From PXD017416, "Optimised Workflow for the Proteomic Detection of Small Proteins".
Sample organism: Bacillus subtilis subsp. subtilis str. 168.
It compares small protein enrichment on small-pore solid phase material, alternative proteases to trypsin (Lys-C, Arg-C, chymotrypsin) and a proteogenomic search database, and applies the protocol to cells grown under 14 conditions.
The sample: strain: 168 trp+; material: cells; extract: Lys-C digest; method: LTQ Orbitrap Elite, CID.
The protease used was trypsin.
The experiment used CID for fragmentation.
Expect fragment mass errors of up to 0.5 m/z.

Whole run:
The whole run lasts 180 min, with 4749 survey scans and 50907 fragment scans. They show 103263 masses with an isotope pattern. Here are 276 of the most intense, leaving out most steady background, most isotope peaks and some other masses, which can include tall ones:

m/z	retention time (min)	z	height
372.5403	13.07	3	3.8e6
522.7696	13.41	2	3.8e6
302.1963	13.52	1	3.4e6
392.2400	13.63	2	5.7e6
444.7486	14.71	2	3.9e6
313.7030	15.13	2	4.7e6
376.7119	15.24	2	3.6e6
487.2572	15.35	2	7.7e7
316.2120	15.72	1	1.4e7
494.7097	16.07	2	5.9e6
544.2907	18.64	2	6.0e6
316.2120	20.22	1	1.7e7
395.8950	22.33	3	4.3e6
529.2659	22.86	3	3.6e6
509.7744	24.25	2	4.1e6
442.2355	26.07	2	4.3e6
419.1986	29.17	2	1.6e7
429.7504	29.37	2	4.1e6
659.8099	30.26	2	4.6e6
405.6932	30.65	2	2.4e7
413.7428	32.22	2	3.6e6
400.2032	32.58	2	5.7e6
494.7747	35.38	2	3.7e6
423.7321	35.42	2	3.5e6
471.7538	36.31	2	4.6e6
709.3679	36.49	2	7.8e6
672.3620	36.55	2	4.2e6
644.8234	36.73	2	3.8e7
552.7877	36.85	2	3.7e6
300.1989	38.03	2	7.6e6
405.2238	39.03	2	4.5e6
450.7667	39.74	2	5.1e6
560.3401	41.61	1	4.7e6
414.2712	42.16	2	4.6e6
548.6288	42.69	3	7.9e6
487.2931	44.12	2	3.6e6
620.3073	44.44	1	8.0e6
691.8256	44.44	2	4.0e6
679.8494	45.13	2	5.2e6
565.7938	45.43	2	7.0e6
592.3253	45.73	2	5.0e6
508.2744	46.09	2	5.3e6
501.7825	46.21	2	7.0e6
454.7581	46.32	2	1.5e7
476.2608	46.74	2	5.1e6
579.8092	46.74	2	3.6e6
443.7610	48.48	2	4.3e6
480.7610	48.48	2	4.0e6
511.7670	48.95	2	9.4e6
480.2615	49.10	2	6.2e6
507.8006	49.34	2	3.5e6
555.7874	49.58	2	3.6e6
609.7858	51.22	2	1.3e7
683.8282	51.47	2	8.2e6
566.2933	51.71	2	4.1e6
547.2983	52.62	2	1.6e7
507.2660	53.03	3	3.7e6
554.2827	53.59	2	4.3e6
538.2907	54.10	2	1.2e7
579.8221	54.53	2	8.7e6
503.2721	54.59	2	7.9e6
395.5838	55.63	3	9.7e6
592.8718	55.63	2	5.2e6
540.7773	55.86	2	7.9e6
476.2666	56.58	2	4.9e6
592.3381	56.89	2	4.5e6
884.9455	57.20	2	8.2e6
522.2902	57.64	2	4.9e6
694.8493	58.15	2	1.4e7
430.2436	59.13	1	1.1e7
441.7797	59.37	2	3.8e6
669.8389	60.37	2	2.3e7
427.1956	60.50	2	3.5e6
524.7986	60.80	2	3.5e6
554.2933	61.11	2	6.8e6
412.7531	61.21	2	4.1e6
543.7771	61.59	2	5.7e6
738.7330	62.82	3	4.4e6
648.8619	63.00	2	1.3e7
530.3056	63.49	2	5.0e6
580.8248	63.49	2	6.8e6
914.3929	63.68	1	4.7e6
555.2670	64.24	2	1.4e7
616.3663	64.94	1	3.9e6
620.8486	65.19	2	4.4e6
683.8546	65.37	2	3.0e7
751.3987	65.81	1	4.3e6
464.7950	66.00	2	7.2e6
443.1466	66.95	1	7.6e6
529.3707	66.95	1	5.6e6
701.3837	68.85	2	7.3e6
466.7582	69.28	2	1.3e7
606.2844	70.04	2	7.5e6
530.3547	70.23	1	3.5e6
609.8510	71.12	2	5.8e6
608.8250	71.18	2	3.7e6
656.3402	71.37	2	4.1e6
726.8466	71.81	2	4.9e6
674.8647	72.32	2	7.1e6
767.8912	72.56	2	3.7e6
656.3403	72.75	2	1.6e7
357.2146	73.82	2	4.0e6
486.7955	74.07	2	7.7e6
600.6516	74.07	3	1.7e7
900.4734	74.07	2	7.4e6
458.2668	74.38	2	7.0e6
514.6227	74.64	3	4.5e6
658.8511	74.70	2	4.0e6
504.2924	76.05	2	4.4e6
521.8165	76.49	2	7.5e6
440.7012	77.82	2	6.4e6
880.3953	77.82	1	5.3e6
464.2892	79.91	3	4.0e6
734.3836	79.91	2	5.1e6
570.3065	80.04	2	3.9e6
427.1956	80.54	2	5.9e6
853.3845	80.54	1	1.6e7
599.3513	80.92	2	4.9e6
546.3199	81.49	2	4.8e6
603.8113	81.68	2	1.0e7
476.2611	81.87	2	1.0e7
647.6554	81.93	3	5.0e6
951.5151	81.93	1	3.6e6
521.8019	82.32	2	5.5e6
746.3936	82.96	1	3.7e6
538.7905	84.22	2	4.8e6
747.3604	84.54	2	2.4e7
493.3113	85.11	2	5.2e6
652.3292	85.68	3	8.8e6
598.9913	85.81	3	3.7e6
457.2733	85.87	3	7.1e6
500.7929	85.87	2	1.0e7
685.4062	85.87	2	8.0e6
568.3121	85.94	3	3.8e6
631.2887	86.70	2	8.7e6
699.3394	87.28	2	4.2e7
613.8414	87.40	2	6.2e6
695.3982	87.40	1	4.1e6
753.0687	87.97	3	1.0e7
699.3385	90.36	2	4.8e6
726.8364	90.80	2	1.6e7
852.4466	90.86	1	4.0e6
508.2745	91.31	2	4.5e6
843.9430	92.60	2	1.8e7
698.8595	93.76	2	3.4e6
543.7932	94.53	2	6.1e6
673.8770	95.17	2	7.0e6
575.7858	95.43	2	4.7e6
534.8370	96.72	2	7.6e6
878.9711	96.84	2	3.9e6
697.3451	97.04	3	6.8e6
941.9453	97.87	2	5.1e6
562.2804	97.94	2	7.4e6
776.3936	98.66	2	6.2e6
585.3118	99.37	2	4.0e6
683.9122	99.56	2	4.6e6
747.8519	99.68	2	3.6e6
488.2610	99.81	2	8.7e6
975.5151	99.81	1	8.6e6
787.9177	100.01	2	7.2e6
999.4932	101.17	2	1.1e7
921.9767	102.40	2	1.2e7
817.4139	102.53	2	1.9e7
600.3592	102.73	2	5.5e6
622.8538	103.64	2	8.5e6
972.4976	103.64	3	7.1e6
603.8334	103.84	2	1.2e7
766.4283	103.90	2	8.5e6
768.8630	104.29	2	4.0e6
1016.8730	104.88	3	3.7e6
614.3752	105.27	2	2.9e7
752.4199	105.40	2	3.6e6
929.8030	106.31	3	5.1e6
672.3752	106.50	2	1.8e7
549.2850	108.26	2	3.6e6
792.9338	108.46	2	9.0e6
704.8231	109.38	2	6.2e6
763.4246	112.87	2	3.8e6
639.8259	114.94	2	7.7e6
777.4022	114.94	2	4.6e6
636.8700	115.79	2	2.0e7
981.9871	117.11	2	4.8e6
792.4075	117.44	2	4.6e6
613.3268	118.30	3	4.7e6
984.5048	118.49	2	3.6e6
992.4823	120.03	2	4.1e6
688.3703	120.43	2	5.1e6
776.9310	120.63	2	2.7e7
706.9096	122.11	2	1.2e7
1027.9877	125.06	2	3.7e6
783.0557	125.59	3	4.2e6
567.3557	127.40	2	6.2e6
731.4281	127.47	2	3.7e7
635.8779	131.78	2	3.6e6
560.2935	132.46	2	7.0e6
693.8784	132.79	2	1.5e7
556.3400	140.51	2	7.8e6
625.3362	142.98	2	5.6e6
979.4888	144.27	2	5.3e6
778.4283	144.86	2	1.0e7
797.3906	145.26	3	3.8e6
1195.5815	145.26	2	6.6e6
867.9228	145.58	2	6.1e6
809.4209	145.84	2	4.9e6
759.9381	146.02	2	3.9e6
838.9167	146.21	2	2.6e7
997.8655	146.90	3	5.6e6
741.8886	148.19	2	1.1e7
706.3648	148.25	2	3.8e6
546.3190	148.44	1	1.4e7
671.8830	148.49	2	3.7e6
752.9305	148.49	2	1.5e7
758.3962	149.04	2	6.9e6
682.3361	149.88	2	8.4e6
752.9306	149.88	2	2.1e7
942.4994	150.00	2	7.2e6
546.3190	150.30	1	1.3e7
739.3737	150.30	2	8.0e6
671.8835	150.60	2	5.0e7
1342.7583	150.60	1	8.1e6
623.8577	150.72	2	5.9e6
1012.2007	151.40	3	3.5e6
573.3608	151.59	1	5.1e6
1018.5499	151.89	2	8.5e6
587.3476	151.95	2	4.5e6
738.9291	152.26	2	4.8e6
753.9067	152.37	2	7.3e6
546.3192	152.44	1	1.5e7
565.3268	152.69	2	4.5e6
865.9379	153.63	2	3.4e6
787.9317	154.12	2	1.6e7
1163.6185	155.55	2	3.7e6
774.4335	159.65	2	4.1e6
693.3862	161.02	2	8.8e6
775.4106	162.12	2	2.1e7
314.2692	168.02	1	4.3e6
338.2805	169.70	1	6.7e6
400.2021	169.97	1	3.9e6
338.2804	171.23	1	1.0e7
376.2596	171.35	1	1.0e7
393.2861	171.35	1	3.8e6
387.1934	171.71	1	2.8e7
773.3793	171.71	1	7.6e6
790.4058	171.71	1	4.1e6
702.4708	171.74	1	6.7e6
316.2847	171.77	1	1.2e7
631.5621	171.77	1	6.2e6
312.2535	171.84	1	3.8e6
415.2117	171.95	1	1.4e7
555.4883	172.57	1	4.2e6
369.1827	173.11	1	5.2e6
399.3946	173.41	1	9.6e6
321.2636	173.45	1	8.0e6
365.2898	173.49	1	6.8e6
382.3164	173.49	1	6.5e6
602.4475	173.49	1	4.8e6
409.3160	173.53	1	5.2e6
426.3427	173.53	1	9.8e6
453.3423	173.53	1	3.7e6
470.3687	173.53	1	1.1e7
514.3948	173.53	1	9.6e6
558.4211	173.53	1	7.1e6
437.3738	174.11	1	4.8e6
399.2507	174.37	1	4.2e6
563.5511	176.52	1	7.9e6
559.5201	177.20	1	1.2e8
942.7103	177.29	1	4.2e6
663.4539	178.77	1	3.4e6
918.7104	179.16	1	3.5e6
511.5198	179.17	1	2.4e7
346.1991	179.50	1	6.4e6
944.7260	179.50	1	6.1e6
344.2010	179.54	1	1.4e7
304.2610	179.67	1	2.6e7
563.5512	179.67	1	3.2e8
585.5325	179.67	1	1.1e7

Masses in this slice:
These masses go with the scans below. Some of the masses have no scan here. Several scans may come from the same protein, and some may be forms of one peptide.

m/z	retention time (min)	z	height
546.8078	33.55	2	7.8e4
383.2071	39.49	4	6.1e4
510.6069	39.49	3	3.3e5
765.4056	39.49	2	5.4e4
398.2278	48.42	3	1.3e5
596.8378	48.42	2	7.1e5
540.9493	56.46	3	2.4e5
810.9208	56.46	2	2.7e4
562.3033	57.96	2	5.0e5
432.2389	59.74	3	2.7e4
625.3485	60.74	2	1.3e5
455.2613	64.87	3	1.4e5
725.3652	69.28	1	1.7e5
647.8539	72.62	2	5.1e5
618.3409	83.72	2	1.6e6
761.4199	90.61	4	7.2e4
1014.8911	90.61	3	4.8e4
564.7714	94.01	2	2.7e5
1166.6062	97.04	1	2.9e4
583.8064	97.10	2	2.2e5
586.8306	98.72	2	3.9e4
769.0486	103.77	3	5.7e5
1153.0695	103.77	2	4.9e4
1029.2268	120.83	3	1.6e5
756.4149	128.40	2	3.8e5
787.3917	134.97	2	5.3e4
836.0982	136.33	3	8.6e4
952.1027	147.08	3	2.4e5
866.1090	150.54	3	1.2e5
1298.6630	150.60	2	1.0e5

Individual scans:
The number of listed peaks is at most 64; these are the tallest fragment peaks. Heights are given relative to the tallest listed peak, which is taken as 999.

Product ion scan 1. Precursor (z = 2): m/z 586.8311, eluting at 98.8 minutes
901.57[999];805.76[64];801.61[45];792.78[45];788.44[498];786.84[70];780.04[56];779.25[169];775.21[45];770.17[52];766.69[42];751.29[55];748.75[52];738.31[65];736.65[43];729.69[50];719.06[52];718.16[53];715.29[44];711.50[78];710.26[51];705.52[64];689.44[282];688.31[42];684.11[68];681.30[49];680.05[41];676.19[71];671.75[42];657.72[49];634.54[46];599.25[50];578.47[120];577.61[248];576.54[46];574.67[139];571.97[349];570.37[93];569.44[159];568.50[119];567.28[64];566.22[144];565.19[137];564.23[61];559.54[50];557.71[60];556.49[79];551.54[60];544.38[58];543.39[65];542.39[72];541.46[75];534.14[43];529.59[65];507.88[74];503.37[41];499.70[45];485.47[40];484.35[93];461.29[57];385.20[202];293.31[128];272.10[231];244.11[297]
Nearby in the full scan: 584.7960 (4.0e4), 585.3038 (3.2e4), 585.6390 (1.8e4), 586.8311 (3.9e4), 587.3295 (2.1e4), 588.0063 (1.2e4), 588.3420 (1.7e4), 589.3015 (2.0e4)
Marked peaks: 461.29 [y5] | 689.44 [y7 +DL] | 788.44 [y8 +V] | 901.57 [y9 +L] | 272.10 [b2 +[Carbamidomethyl]-TL] | 385.20 [b3 +L] | 484.35 [b4 +V] | 599.25 [b5 +D] | 244.11 [a2] | 485.47 [b4 isotope]
Putative peptide: [Carbamidomethyl]-TLLVDLDGAAK, medium, 80%
From: Uncharacterized sugar epimerase YhfK (yhfK, O07609), if the peptide is right

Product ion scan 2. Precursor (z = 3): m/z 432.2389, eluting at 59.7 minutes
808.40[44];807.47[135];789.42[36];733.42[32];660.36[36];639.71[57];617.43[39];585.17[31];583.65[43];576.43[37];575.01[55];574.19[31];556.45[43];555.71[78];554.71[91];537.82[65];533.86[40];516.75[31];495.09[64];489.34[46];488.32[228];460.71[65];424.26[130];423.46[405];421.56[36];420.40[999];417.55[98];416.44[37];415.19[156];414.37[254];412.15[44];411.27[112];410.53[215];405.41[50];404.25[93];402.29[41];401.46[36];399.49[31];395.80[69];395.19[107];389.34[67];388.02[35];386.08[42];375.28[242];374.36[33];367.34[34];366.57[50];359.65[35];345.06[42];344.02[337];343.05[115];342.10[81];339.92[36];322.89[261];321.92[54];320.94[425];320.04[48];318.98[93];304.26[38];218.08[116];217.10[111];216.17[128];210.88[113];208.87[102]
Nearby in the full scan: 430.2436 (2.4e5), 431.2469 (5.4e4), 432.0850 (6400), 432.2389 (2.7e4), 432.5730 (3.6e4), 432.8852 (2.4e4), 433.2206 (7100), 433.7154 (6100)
Marked peaks: 375.28 [y3 +GK[Carbamyl]K] | 488.32 [y4 +I] | 617.43 [y5 +E] | 807.47 [b8] | 404.25 [b8++] | 304.26 [a3] | 808.40 [b8 isotope]
Putative peptide: IAFTGSTEIGK[Carbamyl]K, fairly high, 85%
From: Putative aldehyde dehydrogenase DhaS (dhaS, O34660)

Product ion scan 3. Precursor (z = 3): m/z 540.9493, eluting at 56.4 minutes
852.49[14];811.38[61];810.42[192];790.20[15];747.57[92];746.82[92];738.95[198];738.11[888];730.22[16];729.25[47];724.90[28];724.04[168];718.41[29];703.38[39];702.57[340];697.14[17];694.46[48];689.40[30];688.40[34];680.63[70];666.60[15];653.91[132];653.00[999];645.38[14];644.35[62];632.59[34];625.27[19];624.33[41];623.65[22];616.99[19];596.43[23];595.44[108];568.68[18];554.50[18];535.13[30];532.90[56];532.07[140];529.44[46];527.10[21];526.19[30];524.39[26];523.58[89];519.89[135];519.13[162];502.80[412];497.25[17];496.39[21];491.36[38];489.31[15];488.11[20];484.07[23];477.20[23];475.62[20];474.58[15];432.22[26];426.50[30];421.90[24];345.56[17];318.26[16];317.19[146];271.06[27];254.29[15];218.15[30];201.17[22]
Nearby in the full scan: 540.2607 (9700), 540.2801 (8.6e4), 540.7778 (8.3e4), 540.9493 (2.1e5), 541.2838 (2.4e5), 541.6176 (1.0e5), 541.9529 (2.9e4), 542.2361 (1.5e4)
Marked peaks: 218.15 [y2 +AK] | 317.19 [y3 +V] | 432.22 [y4 +D] | 632.59 [y11++] | 502.80 [y13+++ +LE] | 718.41 [b6] | 595.44 [b10++] | 653.00 [b11++ +D] | 702.57 [b12++ +V] | 738.11 [b13++ +A]
Putative peptide: DLERGFISRDDVAK, high, 98%
From: Uncharacterized sugar epimerase YhfK (yhfK, O07609)

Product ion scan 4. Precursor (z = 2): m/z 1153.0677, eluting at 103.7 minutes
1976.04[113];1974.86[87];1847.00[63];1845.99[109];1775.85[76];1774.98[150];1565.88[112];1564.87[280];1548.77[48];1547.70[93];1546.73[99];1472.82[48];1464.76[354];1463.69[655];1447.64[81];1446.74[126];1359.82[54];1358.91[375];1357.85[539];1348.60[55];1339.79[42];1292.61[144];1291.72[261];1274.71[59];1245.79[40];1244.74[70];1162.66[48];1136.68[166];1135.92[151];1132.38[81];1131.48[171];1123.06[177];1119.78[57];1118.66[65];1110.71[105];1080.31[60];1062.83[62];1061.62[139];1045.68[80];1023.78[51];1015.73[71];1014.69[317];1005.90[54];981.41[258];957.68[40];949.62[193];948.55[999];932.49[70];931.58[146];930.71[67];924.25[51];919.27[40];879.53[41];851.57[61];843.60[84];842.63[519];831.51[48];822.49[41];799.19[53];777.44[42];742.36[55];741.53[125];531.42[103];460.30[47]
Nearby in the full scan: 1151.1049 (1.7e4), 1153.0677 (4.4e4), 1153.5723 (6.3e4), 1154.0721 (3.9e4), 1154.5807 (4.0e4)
Marked peaks: 460.30 [y4] | 531.42 [y5 +A] | 741.53 [y7 +PI] | 842.63 [y8 +T] | 957.68 [y9 +D] | 1014.69 [y10 +G] | 1244.74 [y12 +TE] | 1357.85 [y13 +L] | 1472.82 [y14 +D] | 924.25 [y17++ +RAF] | 981.41 [y18++ +N] | 1045.68 [y19++ +E] | 948.55 [b8] | 1061.62 [b9 +L] | 1162.66 [b10 +T] | 1291.72 [b11 +E] | 1348.60 [b12 +G] | 1463.69 [b13 +D] | 1564.87 [b14 +T] | 831.51 [b15++ +P] | 1774.98 [b16 +I] | 1845.99 [b17 +A] | 1023.78 [b19++ +EA] | 1080.31 [b20++ +L] | 1339.79 [y13-H2O] | 931.58 [b8-NH3] | 1274.71 [b11-NH3] | 1446.74 [b13-NH3] | 1546.73 [b14-H2O] | 742.36 [y7 isotope] | 843.60 [y8 isotope] | 932.49 [b8-NH3 isotope] | 949.62 [b8 isotope] | 1015.73 [y10 isotope] | 1245.79 [y12 isotope] | 1292.61 [b11 isotope] | 1358.91 [y13 isotope] | 1447.64 [b13-NH3 isotope] | 1464.76 [b13 isotope] | 1547.70 [b14-H2O isotope] | 1565.88 [b14 isotope] | 1775.85 [b16 isotope]
Putative peptide: NTENRAFDLTEGDTPIAEALK, high, 99%
From: Uncharacterized sugar epimerase YhfK (yhfK, O07609)

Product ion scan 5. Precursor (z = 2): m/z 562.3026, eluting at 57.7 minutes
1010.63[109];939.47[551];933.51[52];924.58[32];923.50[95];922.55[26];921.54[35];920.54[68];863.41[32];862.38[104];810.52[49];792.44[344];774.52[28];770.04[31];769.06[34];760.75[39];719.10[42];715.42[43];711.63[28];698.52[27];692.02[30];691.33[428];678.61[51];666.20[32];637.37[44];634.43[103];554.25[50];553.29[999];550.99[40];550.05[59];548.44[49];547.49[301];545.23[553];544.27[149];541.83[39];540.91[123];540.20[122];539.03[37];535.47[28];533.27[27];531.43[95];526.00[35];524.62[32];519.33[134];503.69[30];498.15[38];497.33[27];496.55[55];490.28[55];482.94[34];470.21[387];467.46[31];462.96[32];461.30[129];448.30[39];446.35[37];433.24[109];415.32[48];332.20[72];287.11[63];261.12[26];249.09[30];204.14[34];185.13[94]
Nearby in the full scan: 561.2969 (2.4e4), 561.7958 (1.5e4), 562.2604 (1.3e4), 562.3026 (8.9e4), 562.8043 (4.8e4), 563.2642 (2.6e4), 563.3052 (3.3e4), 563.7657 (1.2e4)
Marked peaks: 204.14 [y2 +GK] | 446.35 [y4 +EI] | 547.49 [y5 +T] | 634.43 [y6 +S] | 691.33 [y7 +G] | 792.44 [y8 +T] | 939.47 [y9 +F] | 470.21 [y9++] | 1010.63 [y10 +A] | 185.13 [b2 +IA] | 332.20 [b3 +F] | 433.24 [b4 +T] | 490.28 [b5 +G] | 920.54 [b9] | 461.30 [y9-H2O++] | 415.32 [b4-H2O] | 553.29 [p-H2O++] | 548.44 [y5 isotope]
Putative peptide: IAFTGSTEIGK, high, 99%
From: Putative aldehyde dehydrogenase DhaS (dhaS, O34660)

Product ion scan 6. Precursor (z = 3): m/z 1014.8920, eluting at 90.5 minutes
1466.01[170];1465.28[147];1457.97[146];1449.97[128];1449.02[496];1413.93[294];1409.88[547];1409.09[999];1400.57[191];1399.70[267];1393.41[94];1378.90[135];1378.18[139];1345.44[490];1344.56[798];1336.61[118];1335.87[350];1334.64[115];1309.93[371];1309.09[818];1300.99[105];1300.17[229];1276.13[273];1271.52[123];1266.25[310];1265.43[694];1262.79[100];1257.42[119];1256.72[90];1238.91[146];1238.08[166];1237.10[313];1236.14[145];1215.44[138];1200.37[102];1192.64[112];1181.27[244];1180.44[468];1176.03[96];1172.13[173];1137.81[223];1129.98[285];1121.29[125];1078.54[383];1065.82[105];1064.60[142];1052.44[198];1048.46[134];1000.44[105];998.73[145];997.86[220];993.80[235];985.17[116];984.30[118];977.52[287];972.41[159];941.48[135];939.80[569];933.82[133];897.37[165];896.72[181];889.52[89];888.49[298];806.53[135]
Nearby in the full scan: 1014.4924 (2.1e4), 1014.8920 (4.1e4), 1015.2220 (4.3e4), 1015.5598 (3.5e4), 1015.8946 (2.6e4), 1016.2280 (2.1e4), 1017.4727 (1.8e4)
Marked peaks: 888.49 [y10] | 806.53 [y17++] | 997.86 [y20++ +IIR] | 1180.44 [y23++ +TYT] | 1237.10 [y24++ +L] | 1265.43 [y25++ +G] | 1309.09 [y26++ +S] | 1344.56 [y27++ +A] | 1409.09 [y28++ +E] | 939.80 [y28+++] | 1465.28 [y29++ +L] | 1078.54 [b20++] | 1449.02 [b29++] | 889.52 [y10 isotope]
Putative peptide: ILEASGLTYTIIRPGGLRNEPGTGTVSAAK, high, 99%
From: Uncharacterized sugar epimerase YhfK (yhfK, O07609)

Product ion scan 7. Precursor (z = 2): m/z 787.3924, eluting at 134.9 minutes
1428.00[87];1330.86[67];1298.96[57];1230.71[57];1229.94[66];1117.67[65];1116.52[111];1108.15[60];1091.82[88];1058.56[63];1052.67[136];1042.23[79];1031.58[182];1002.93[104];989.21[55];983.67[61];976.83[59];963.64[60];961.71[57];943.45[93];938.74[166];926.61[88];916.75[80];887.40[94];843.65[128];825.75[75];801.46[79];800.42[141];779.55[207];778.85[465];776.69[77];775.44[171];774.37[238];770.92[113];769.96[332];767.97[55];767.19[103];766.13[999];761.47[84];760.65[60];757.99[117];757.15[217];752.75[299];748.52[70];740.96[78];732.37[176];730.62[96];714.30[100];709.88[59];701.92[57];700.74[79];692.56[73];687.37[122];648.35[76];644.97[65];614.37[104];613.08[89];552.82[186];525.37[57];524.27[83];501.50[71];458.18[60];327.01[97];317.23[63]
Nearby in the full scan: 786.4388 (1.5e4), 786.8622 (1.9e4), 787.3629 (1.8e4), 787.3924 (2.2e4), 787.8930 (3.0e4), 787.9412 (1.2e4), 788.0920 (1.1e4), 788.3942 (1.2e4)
Marked peaks: 524.27 [y4] | 774.37 [y6 +SY] | 501.50 [y8++ +NI] | 1116.52 [y9 +D] | 458.18 [b4] | 800.42 [b7 +DNI] | 317.23 [a3] | 687.37 [y5 or b6] | 887.40 [y7 or b8] | 778.85 [p-H2O++] | 801.46 [b7 isotope] | 1117.67 [y9 isotope]
Putative peptide: [Carbamyl]-TTVLDNISYTFEK, fairly high, 85%
From: Uncharacterized ABC transporter ATP-binding protein YybJ (yybJ, P37494)

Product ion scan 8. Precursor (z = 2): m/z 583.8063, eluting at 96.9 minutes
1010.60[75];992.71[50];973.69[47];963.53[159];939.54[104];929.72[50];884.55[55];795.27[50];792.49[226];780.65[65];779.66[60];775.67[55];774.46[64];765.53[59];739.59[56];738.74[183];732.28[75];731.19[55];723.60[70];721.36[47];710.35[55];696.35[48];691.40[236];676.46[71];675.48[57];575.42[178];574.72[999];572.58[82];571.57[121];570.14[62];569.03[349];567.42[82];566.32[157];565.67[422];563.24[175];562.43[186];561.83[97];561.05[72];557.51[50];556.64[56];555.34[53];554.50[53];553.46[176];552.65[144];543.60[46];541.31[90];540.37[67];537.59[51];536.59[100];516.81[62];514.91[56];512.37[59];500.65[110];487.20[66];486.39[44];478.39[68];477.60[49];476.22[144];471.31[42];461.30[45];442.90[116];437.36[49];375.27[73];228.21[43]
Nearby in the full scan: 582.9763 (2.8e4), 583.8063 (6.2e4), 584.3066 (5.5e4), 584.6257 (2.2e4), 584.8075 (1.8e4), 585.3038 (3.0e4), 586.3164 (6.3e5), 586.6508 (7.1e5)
Compared with scan 5, this peptide measures about 43.01 Da heavier. Recurring here: scan 5's y7, y8, y9 and y10. Shifted by that mass: scan 5's b2 to 228.21, b3 to 375.27, b4 to 476.22, b9 to 963.53.
Marked peaks: 691.40 [y7] | 792.49 [y8 +T] | 939.54 [y9 +F] | 1010.60 [y10 +A] | 228.21 [b2 +[Carbamyl]-IA] | 375.27 [b3 +F] | 476.22 [b4 +T] | 721.36 [b7 +GST] | 963.53 [b9 +EI] | 774.46 [y8-H2O] | 574.72 [p-H2O++]
Putative peptide: [Carbamyl]-IAFTGSTEIGK, fairly high, 90%
From: Putative aldehyde dehydrogenase DhaS (dhaS, O34660)

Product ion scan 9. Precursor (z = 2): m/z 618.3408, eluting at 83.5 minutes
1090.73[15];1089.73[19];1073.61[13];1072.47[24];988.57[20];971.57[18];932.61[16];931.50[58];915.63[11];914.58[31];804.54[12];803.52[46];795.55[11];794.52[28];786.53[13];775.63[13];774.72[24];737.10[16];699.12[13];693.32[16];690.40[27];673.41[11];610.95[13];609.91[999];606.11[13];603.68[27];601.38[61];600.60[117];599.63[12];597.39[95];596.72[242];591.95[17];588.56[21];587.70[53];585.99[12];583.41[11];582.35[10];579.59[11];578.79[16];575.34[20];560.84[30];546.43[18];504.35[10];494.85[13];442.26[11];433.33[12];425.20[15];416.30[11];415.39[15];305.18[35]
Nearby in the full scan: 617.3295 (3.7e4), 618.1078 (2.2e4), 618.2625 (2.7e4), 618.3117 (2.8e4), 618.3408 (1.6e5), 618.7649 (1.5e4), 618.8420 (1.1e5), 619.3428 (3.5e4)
Marked peaks: 305.18 [y3 +GTK] | 794.52 [y7] | 690.40 [b5] | 803.52 [b6 +L] | 931.50 [b7 +Q] | 914.58 [b7-NH3] | 1072.47 [b9-NH3] | 795.55 [y7 isotope] | 804.54 [b6 isotope] | 915.63 [b7-NH3 isotope] | 932.61 [b7 isotope] | 1073.61 [b9-NH3 isotope]
Putative peptide: [Carbamyl]-RLETFLQGTK, fairly high, 85%
From: Putative aldehyde dehydrogenase DhaS (dhaS, O34660)

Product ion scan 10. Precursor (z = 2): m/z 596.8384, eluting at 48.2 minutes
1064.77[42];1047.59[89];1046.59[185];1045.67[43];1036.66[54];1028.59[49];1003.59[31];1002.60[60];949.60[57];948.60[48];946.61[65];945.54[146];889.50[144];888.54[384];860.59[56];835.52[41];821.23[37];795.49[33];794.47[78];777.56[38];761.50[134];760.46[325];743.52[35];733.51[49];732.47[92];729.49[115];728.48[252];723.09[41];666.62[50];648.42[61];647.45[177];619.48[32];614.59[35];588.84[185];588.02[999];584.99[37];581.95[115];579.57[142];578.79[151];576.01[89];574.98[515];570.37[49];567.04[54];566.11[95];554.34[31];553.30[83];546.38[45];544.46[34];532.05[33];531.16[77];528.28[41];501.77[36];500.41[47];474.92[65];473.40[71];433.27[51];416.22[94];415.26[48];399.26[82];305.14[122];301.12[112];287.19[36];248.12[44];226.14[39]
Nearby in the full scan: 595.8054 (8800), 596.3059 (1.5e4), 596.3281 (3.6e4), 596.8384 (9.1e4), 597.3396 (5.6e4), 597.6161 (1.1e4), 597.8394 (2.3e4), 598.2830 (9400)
Compared with scan 9, the neutral mass is about 43.00 Da lighter. The peaks in common include that scan's y3 and y7. Moved by the same mass: scan 9's b5 to 647.45, b6 to 760.46, b7 to 888.54.
Marked peaks: 248.12 [y2 +TK] | 305.14 [y3 +G] | 433.27 [y4 +Q] | 546.38 [y5 +L] | 794.47 [y7 +TF] | 1036.66 [y9 +LE] | 399.26 [b3 +RLE] | 500.41 [b4 +T] | 647.45 [b5 +F] | 760.46 [b6 +L] | 888.54 [b7 +Q] | 945.54 [b8 +G] | 1046.59 [b9 +T] | 287.19 [y3-H2O] | 415.26 [y4-H2O] | 416.22 [y4-NH3] | 528.28 [y5-H2O] | 743.52 [b6-NH3] | 1028.59 [b9-H2O] | 732.47 [a6] | 588.02 [p-H2O++] | 648.42 [b5 isotope] | 761.50 [b6 isotope] | 795.49 [y7 isotope] | 889.50 [b7 isotope] | 946.61 [b8 isotope] | 1047.59 [b9 isotope]
Putative peptide: RLETFLQGTK, high, 99%
From: Putative aldehyde dehydrogenase DhaS (dhaS, O34660)

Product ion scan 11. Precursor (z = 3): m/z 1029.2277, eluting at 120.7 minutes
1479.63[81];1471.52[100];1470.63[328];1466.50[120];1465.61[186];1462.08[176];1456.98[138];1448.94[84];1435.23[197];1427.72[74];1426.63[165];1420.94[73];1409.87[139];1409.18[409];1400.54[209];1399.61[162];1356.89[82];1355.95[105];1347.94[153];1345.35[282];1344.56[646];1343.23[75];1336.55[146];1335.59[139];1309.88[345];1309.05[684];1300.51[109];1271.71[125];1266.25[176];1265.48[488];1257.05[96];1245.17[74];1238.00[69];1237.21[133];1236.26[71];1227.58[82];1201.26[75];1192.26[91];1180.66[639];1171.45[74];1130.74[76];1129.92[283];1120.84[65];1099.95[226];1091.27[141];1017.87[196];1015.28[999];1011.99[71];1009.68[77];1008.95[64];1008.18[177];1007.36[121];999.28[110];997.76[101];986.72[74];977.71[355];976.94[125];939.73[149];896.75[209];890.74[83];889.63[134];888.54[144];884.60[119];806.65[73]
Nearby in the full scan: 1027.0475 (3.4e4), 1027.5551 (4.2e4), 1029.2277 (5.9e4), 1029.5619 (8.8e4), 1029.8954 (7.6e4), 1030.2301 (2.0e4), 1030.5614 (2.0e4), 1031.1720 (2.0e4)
Compared with scan 6, this peptide measures about 43.01 Da heavier. The peaks in common include that scan's y10, y20++, y25++, y26++, y27++, y28++, y28+++ and y29++. Moved by the same mass, divided by the ion's charge: scan 6's b20++ to 1099.95, b29++ to 1470.63.
Marked peaks: 888.54 [y10] | 884.60 [y18++] | 997.76 [y20++ +II] | 1129.92 [y22++ +YT] | 1265.48 [y25++ +GLT] | 1309.05 [y26++ +S] | 1344.56 [y27++ +A] | 896.75 [y27+++] | 1409.18 [y28++ +E] | 939.73 [y28+++] | 1465.61 [y29++ +L] | 1099.95 [b20++] | 1355.95 [b26++] | 1435.23 [b28++ +SA] | 1470.63 [b29++ +A] | 1120.84 [y22-H2O++]
Putative peptide: [Carbamyl]-ILEASGLTYTIIRPGGLRNEPGTGTVSAAK, medium, 70%
From: Uncharacterized sugar epimerase YhfK (yhfK, O07609), if the peptide is right

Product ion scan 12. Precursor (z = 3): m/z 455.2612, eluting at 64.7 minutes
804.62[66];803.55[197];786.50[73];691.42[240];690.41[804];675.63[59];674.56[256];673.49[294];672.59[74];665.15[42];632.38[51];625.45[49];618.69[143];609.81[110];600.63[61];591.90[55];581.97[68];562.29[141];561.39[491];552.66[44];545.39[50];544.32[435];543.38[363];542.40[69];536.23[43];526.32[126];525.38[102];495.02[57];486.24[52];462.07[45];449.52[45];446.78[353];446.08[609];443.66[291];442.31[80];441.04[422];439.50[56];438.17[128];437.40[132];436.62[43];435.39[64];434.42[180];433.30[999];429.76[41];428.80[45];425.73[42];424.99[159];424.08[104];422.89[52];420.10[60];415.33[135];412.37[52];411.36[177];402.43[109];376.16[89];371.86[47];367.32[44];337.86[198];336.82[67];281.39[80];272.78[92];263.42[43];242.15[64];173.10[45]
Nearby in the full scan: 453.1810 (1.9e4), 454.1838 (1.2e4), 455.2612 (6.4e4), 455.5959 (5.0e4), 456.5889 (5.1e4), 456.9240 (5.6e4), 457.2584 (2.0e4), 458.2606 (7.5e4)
Compared with scan 9, this peptide measures about 128.09 Da heavier. Shared peaks include that scan's b5 and b6. Moved by the same mass: scan 9's y3 to 433.30 (y4 here).
Marked peaks: 433.30 [y4] | 561.39 [y5 +Q] | 281.39 [y5++] | 337.86 [y6++ +L] | 411.36 [y7++ +F] | 442.31 [b3 +[Carbamyl]-RLE] | 543.38 [b4 +T] | 690.41 [b5 +F] | 803.55 [b6 +L] | 495.02 [b8++ +QG] | 609.81 [b10++ +TK] | 415.33 [y4-H2O] | 525.38 [b4-H2O] | 786.50 [b6-NH3] | 402.43 [b6++ or y7-H2O++] | 526.32 [y9++ or b4-NH3] | 434.42 [y4 isotope] | 562.29 [y5 isotope] | 691.42 [b5 isotope] | 804.62 [b6 isotope]
Putative peptide: [Carbamyl]-RLETFLQGTKK, fairly high, 85%
From: Putative aldehyde dehydrogenase DhaS (dhaS, O34660)

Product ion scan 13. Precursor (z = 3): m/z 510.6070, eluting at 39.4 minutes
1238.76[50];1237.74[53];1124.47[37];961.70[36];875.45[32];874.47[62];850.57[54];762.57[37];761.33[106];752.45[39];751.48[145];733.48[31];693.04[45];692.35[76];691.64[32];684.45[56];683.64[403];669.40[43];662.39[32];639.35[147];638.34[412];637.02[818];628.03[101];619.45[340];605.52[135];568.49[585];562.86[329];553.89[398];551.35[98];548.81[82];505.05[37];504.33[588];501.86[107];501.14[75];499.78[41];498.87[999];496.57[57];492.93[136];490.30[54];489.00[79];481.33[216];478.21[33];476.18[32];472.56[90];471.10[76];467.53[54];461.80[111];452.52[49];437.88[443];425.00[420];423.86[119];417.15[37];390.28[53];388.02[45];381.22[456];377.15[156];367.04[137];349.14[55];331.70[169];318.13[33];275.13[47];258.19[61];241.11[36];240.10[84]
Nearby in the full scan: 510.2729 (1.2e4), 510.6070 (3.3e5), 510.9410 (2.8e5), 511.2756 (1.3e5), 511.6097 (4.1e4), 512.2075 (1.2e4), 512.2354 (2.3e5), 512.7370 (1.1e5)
Marked peaks: 275.13 [y2 +QK] | 551.35 [y4 +YI] | 638.34 [y5 +S] | 751.48 [y6 +L] | 850.57 [y7 +V] | 568.49 [y9++ +ER] | 637.02 [y10++ +H] | 425.00 [y10+++] | 390.28 [b6++] | 490.30 [b8++ +LS] | 240.10 [b2-H2O] | 377.15 [b3-H2O] | 662.39 [b5-H2O] | 331.70 [b5-H2O++] | 761.33 [b6-H2O] | 381.22 [b6-H2O++] | 874.47 [b7-H2O] | 437.88 [b7-H2O++] | 481.33 [b8-H2O++] | 562.86 [b9-H2O++] | 619.45 [b10-H2O++] | 683.64 [b11-H2O++] | 367.04 [a3 or y6-H2O++] | 628.03 [y10-H2O++ or b10++] | 639.35 [y5 isotope] | 752.45 [y6 isotope]
Putative peptide: EQHERVLSYIQK, high, 99%
From: Putative aldehyde dehydrogenase DhaS (dhaS, O34660)

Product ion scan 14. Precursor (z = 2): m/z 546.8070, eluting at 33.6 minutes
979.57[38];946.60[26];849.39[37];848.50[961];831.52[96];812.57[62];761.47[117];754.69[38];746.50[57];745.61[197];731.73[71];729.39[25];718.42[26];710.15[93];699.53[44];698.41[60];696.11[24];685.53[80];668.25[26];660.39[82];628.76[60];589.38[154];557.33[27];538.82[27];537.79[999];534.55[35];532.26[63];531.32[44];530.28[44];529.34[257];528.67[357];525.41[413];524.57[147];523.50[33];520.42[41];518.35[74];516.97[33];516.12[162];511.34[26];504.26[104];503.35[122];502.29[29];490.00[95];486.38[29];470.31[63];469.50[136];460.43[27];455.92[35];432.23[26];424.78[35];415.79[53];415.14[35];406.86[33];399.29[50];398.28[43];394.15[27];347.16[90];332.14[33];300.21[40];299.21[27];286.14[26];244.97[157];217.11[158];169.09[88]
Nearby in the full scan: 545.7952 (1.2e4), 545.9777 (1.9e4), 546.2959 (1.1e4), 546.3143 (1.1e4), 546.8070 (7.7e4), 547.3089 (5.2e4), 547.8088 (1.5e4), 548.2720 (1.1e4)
Marked peaks: 347.16 [y3 +SIK] | 518.35 [y4 +K[Carbamyl]] | 589.38 [y5 +A] | 660.39 [y6 +A] | 761.47 [y7 +T] | 848.50 [y8 +S] | 424.78 [y8++] | 979.57 [y9 +M] | 332.14 [b3 +IMS] | 504.26 [b5 +TA] | 946.60 [b9] | 831.52 [y8-NH3] | 415.14 [b4-H2O] | 557.33 [b6-H2O] | 729.39 [b7-NH3] | 217.11 [a2] | 718.42 [a7] | 537.79 [p-H2O++] | 849.39 [y8 isotope]
Putative peptide: IMSTAAK[Carbamyl]SIK, fairly high, 90%
From: Putative aldehyde dehydrogenase DhaS (dhaS, O34660)

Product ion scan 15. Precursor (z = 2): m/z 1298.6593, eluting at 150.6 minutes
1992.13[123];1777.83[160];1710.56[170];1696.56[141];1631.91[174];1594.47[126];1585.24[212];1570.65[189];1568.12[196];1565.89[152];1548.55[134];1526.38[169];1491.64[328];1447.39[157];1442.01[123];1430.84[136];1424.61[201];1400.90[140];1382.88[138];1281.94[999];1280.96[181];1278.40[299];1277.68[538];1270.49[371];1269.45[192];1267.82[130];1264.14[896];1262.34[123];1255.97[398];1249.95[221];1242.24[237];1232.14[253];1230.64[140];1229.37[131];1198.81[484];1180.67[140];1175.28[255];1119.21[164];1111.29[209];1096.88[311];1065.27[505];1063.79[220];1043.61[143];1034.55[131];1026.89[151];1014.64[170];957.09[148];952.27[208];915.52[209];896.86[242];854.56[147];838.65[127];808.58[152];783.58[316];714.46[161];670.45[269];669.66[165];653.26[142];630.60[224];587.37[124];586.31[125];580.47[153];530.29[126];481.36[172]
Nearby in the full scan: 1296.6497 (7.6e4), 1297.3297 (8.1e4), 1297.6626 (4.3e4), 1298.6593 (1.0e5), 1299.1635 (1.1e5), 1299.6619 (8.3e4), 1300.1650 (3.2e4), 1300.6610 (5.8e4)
Marked peaks: no assignments
Putative peptide: none found

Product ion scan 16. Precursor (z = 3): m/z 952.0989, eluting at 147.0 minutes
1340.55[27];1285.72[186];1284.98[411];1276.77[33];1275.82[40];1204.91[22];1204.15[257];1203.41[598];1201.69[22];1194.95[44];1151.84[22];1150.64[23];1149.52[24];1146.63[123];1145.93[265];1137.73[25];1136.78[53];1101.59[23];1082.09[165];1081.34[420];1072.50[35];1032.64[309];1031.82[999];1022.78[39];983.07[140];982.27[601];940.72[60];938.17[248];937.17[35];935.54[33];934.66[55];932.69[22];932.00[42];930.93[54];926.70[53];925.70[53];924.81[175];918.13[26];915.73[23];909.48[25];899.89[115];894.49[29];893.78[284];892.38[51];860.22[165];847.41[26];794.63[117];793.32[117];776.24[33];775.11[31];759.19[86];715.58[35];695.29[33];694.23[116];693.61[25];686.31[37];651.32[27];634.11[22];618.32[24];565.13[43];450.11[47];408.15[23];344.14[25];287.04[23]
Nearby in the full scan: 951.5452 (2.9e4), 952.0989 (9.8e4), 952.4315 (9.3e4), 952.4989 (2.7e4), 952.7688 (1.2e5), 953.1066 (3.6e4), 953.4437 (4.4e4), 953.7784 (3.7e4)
Marked peaks: 759.19 [y14++] | 794.63 [y15++ +A] | 860.22 [y16++ +M] | 924.81 [y17++ +E] | 982.27 [y18++ +D] | 1031.82 [y19++ +V] | 1081.34 [y20++ +V] | 1145.93 [y21++ +E] | 1203.41 [y22++ +D] | 1284.98 [y23++ +Y] | 899.89 [y24+++ +Q] | 287.04 [b2 +[Carbamyl]-DQ] | 450.11 [b3 +Y] | 565.13 [b4 +D] | 694.23 [b5 +E] | 793.32 [b6 +V] | 892.38 [b7 +V] | 938.17 [b16++] | 776.24 [b6-NH3] | 893.78 [y24-H2O+++ or y24-NH3+++] | 695.29 [b5 isotope]
Putative peptide: [Carbamyl]-DQYDEVVDEMASYAESLRQGAGLHK, fairly high, 85%
From: Putative aldehyde dehydrogenase DhaS (dhaS, O34660)

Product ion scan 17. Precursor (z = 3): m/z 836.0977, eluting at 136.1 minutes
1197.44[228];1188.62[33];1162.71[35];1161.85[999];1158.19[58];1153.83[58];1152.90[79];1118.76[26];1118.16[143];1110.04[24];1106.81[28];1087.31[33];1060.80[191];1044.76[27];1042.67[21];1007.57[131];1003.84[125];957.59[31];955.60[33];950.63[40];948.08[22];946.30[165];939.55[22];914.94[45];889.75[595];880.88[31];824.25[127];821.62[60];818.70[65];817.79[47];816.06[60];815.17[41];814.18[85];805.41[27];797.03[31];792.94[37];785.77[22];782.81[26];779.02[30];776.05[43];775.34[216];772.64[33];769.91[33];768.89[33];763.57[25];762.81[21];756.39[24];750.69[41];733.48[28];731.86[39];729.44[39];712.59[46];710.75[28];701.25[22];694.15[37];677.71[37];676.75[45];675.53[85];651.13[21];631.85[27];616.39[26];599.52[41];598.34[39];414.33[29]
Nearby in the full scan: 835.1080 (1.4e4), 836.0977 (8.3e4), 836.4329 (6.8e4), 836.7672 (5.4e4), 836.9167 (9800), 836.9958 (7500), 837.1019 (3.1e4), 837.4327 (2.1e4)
Marked peaks: 950.63 [y8] | 1007.57 [y9 +G] | 631.85 [y11++ +RV] | 675.53 [y12++ +S] | 731.86 [y13++ +I] | 775.34 [y14++ +S] | 889.75 [y16++ +LD] | 946.30 [y17++ +I] | 1003.84 [y18++ +D] | 1060.80 [y19++ +N] | 1118.16 [y20++ +D] | 1161.85 [y21++ +S] | 1197.44 [y22++ +A] | 616.39 [b6] | 729.44 [b7 +I]
Putative peptide: IASDNDILDSISRVGLENFNSVK, high, 99%
From: Uncharacterized ABC transporter ATP-binding protein YybJ (yybJ, P37494)

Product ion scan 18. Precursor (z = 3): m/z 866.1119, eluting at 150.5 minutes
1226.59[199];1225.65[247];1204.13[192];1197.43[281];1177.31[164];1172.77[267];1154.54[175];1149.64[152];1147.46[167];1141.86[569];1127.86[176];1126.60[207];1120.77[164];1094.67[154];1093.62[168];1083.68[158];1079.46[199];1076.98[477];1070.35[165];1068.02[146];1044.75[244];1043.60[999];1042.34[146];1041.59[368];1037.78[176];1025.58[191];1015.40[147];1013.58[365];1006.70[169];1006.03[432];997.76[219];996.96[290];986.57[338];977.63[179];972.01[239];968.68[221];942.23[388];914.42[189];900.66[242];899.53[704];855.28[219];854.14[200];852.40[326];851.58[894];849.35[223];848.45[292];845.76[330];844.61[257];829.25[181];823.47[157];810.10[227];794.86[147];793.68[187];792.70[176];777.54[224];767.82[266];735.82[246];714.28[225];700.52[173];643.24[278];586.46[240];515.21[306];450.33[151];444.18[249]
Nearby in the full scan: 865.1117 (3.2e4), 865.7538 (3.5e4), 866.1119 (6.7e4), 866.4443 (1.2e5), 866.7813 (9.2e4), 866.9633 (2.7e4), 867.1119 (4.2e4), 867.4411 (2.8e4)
Marked peaks: 899.53 [y9] | 986.57 [y10 +S] | 1043.60 [y11 +G] | 1172.77 [y12 +E] | 700.52 [y14++ +NL] | 735.82 [y15++ +A] | 792.70 [y16++ +L] | 942.23 [y19++ +EAV] | 977.63 [y20++ +A] | 1006.03 [y21++ +G] | 1041.59 [y22++ +A] | 1076.98 [y23++ +A] | 1141.86 [y24++ +E] | 444.18 [b4] | 515.21 [b5 +A] | 586.46 [b6 +A] | 714.28 [b8 +GA] | 914.42 [b10 +EA] | 1013.58 [b11 +V] | 1126.60 [b12 +L] | 777.54 [b16++] | 1083.68 [b22++] | 1225.65 [b26++] | 1025.58 [y11-H2O] | 643.24 [b7 or y13++] | 1154.54 [b24++ or y12-H2O] | 900.66 [y9 isotope] | 1044.75 [y11 isotope]
Putative peptide: [Carbamyl]-ASLEAAGAEAVLANLEGSPEEIAAAAK, fairly high, 85%
From: Uncharacterized sugar epimerase YhfK (yhfK, O07609)

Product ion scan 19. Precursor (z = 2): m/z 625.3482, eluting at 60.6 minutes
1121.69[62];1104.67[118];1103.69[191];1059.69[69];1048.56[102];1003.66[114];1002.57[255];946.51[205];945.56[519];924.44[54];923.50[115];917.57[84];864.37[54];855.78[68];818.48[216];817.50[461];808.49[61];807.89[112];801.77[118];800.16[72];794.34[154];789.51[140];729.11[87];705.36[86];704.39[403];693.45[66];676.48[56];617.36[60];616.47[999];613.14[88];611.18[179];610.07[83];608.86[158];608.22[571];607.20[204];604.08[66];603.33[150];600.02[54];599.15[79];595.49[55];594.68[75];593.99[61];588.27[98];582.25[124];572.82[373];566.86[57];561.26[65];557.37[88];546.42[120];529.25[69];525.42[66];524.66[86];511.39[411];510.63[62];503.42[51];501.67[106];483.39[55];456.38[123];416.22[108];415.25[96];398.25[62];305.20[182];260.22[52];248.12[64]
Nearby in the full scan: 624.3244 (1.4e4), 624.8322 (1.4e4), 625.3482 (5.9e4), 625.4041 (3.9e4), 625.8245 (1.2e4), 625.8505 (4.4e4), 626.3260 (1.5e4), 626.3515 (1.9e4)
Compared with scan 10, the neutral mass is about 57.02 Da heavier. The peaks in common include scan 10's y2, y3, y5 and y7. Moved by the same mass: that scan's b3 to 456.38, b4 to 557.37, b5 to 704.39, b6 to 817.50, b7 to 945.56.
Marked peaks: 248.12 [y2 +TK] | 305.20 [y3 +G] | 546.42 [y5 +LQ] | 693.45 [y6 +F] | 794.34 [y7 +T] | 923.50 [y8 +E] | 456.38 [b3 +[Carbamidomethyl]-RLE] | 557.37 [b4 +T] | 704.39 [b5 +F] | 817.50 [b6 +L] | 945.56 [b7 +Q] | 1002.57 [b8 +G] | 1103.69 [b9 +T] | 415.25 [y4-H2O] | 416.22 [y4-NH3] | 789.51 [a6] | 917.57 [a7] | 616.47 [p-H2O++] | 705.36 [b5 isotope] | 818.48 [b6 isotope] | 924.44 [y8 isotope] | 946.51 [b7 isotope] | 1003.66 [b8 isotope] | 1104.67 [b9 isotope]
Putative peptide: [Carbamidomethyl]-RLETFLQGTK, medium, 65%
From: Putative aldehyde dehydrogenase DhaS (dhaS, O34660), if the peptide is right

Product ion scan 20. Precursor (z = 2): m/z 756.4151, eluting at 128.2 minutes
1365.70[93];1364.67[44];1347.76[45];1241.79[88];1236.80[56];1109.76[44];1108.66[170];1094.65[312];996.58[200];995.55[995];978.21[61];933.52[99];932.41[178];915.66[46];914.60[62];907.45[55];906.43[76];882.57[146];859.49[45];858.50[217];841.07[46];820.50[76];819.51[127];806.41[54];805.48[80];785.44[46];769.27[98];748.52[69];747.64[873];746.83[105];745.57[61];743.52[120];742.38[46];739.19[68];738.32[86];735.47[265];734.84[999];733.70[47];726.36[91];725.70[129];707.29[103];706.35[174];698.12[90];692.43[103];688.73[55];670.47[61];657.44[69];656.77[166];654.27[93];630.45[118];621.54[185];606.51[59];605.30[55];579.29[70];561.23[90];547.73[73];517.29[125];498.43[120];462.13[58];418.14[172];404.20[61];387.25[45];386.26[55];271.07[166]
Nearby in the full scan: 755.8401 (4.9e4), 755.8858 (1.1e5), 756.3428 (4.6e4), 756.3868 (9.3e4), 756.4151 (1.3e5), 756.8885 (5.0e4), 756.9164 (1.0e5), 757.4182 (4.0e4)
Marked peaks: 404.20 [y3 +QEK] | 630.45 [y5 +LL] | 743.52 [y6 +I] | 858.50 [y7 +D] | 995.55 [y8 +H] | 1094.65 [y9 +V] | 547.73 [y9++] | 1241.79 [y10 +F] | 621.54 [y10++] | 706.35 [y12++ +VA] | 271.07 [b3 +[Carbamyl]-GVA] | 418.14 [b4 +F] | 654.27 [b6 +VH] | 769.27 [b7 +D] | 882.57 [b8 +I] | 1108.66 [b10 +LL] | 1236.80 [b11 +Q] | 1365.70 [b12 +E] | 386.26 [y3-H2O] | 726.36 [y6-NH3] | 1347.76 [b12-H2O] | 498.43 [y8++ or b9++] | 517.29 [y4 or b5] | 747.64 [p-H2O++] | 859.49 [y7 isotope] | 996.58 [y8 isotope] | 1109.76 [b10 isotope]
Putative peptide: [Carbamyl]-GVAFVHDILLQEK, fairly high, 90%
From: Uncharacterized ABC transporter ATP-binding protein YybJ (yybJ, P37494)

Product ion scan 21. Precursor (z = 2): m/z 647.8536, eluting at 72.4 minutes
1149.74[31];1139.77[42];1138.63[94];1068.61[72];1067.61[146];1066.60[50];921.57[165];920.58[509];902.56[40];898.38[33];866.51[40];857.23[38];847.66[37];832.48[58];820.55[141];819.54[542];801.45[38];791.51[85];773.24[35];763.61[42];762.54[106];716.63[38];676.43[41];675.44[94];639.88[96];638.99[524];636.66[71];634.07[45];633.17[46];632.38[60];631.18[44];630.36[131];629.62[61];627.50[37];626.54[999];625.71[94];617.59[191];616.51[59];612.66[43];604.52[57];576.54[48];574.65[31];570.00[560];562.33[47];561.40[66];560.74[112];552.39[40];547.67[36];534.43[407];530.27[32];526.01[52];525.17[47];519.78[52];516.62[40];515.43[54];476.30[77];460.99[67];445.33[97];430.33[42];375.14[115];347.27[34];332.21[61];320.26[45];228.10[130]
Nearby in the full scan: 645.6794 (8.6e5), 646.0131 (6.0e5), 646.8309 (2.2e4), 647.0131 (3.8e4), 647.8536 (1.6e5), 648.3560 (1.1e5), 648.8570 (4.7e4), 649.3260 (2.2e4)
Compared with scan 8, this peptide measures about 128.09 Da heavier. Recurring here: scan 8's b2, b3 and b4. Moved by the same mass: scan 8's y7 to 819.54 (y8 here), y8 to 920.58 (y9 here), y9 to 1067.61 (y10 here), y10 to 1138.63 (y11 here).
Marked peaks: 332.21 [y3 +GKK] | 445.33 [y4 +I] | 675.44 [y6 +TE] | 762.54 [y7 +S] | 819.54 [y8 +G] | 920.58 [y9 +T] | 1067.61 [y10 +F] | 534.43 [y10++] | 1138.63 [y11 +A] | 570.00 [y11++] | 228.10 [b2 +[Carbamyl]-IA] | 375.14 [b3 +F] | 476.30 [b4 +T] | 801.45 [y8-H2O] | 902.56 [y9-H2O] | 560.74 [y11-H2O++] | 515.43 [b5-H2O] | 832.48 [b8-H2O] | 347.27 [a3] | 638.99 [p-H2O++] | 676.43 [y6 isotope] | 763.61 [y7 isotope] | 820.55 [y8 isotope] | 921.57 [y9 isotope] | 1068.61 [y10 isotope] | 1139.77 [y11 isotope]
Putative peptide: [Carbamyl]-IAFTGSTEIGKK, fairly high, 85%
From: Putative aldehyde dehydrogenase DhaS (dhaS, O34660)

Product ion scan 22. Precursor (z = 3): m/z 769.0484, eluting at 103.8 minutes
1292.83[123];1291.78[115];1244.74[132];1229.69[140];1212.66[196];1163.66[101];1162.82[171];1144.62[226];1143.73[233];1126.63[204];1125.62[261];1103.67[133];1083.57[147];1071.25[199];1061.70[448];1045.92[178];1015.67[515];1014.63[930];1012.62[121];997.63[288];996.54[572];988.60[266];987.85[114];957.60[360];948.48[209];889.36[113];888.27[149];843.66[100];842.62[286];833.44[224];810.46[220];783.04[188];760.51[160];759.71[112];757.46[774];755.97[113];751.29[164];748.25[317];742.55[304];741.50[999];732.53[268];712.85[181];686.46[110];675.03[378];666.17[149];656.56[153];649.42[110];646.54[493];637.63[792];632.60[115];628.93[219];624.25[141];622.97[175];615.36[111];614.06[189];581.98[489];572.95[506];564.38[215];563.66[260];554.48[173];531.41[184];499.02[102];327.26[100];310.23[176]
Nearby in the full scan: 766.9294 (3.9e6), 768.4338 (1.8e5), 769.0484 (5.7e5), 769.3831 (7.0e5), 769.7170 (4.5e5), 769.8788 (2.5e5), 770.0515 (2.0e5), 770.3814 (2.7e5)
Same neutral mass as scan 4, at another charge and at about the same time. Shared peaks include scan 4's b11, y5, y7, y8, y9, y10, y12 and y19++.
Marked peaks: 531.41 [y5] | 741.50 [y7 +PI] | 842.62 [y8 +T] | 957.60 [y9 +D] | 1014.63 [y10 +G] | 1143.73 [y11 +E] | 1244.74 [y12 +T] | 622.97 [y12++] | 810.46 [y15++ +FDL] | 1045.92 [y19++] | 615.36 [b5] | 686.46 [b6 +A] | 833.44 [b7 +F] | 948.48 [b8 +D] | 1061.70 [b9 +L] | 581.98 [b10++ +T] | 1291.78 [b11 +E] | 646.54 [b11++] | 675.03 [b12++ +G] | 732.53 [b13++ +D] | 783.04 [b14++ +T] | 888.27 [b16++ +PI] | 499.02 [y10-H2O++] | 1125.62 [y11-H2O] | 614.06 [y12-H2O++] | 327.26 [b3-H2O] | 1071.25 [b20-H2O++] | 742.55 [y7 isotope] | 843.66 [y8 isotope] | 1015.67 [y10 isotope] | 1126.63 [y11-H2O isotope]
Putative peptide: NTENRAFDLTEGDTPIAEALK, high, 99%
From: Uncharacterized sugar epimerase YhfK (yhfK, O07609)

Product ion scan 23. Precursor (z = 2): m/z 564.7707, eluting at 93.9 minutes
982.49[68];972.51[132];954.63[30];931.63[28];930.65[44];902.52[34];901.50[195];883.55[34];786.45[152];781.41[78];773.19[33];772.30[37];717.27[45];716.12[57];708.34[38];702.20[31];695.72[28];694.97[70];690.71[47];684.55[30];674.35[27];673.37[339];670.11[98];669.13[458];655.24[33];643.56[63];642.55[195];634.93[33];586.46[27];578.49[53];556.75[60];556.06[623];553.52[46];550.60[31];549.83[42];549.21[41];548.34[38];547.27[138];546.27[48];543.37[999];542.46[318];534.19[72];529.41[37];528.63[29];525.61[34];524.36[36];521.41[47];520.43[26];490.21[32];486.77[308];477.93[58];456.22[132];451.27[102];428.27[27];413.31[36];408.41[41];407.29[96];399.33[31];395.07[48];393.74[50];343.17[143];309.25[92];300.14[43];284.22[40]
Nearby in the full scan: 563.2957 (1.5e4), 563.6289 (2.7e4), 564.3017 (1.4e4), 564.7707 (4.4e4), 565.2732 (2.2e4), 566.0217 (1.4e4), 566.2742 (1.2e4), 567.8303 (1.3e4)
Marked peaks: 284.22 [y2 +HK] | 413.31 [y3 +E] | 542.46 [y4 +E] | 673.37 [y5 +M] | 786.45 [y6 +L] | 901.50 [y7 +D] | 451.27 [y7++] | 972.51 [y8 +A] | 486.77 [y8++] | 343.17 [b3 +[Carbamyl]-LAD] | 456.22 [b4 +L] | 982.49 [b8] | 524.36 [y4-H2O] | 883.55 [y7-H2O] | 428.27 [a4] | 556.06 [p-H2O++] | 674.35 [y5 isotope] | 902.52 [y7 isotope]
Putative peptide: [Carbamyl]-LADLMEEHK, fairly high, 90%
From: Putative aldehyde dehydrogenase DhaS (dhaS, O34660)

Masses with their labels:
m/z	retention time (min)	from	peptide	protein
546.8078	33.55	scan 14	IMSTAAK[Carbamyl]SIK	dhaS
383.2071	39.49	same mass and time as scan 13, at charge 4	EQHERVLSYIQK	dhaS
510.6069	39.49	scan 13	EQHERVLSYIQK	dhaS
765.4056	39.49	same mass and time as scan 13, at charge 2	EQHERVLSYIQK	dhaS
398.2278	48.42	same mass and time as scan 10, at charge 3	RLETFLQGTK	dhaS
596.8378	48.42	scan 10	RLETFLQGTK	dhaS
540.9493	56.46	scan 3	DLERGFISRDDVAK	yhfK
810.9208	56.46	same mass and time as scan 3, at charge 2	DLERGFISRDDVAK	yhfK
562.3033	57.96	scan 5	IAFTGSTEIGK	dhaS
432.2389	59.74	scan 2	IAFTGSTEIGK[Carbamyl]K	dhaS
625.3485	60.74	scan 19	[Carbamidomethyl]-RLETFLQGTK (uncertain)	dhaS, if the peptide is right
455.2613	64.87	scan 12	[Carbamyl]-RLETFLQGTKK	dhaS
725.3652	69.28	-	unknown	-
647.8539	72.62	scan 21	[Carbamyl]-IAFTGSTEIGKK	dhaS
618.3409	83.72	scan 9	[Carbamyl]-RLETFLQGTK	dhaS
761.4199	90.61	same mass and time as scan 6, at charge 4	ILEASGLTYTIIRPGGLRNEPGTGTVSAAK	yhfK
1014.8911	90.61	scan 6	ILEASGLTYTIIRPGGLRNEPGTGTVSAAK	yhfK
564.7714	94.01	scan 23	[Carbamyl]-LADLMEEHK	dhaS
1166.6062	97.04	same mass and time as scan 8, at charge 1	[Carbamyl]-IAFTGSTEIGK	dhaS
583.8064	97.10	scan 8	[Carbamyl]-IAFTGSTEIGK	dhaS
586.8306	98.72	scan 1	[Carbamidomethyl]-TLLVDLDGAAK (uncertain)	yhfK, if the peptide is right
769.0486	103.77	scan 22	NTENRAFDLTEGDTPIAEALK	yhfK
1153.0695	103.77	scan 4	NTENRAFDLTEGDTPIAEALK	yhfK
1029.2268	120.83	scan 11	[Carbamyl]-ILEASGLTYTIIRPGGLRNEPGTGTVSAAK (uncertain)	yhfK, if the peptide is right
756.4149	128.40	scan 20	[Carbamyl]-GVAFVHDILLQEK	yybJ
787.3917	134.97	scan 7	[Carbamyl]-TTVLDNISYTFEK	yybJ
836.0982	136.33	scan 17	IASDNDILDSISRVGLENFNSVK	yybJ
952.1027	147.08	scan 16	[Carbamyl]-DQYDEVVDEMASYAESLRQGAGLHK	dhaS
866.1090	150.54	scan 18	[Carbamyl]-ASLEAAGAEAVLANLEGSPEEIAAAAK	yhfK
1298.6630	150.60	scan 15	unknown	-

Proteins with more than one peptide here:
- Scans 2, 5, 8, 9, 10, 12, 13, 14, 16, 21 and 23: 8 peptides of Putative aldehyde dehydrogenase DhaS (dhaS, O34660). These scans cover residues 11-21, 90-98, 240-261, 311-335 and 346-357 of its 495 residues. Scan 19 may belong here too.
- Scans 3, 4, 6, 18 and 22: 4 peptides of Uncharacterized sugar epimerase YhfK (yhfK, O07609). These scans cover residues 39-65, 139-182 and 192-212 of its 214 residues. Scans 1 and 11 may belong here too.
- Scans 7, 17 and 20: 3 peptides of Uncharacterized ABC transporter ATP-binding protein YybJ (yybJ, P37494). These scans cover residues 14-26, 103-125 and 163-175 of its 218 residues.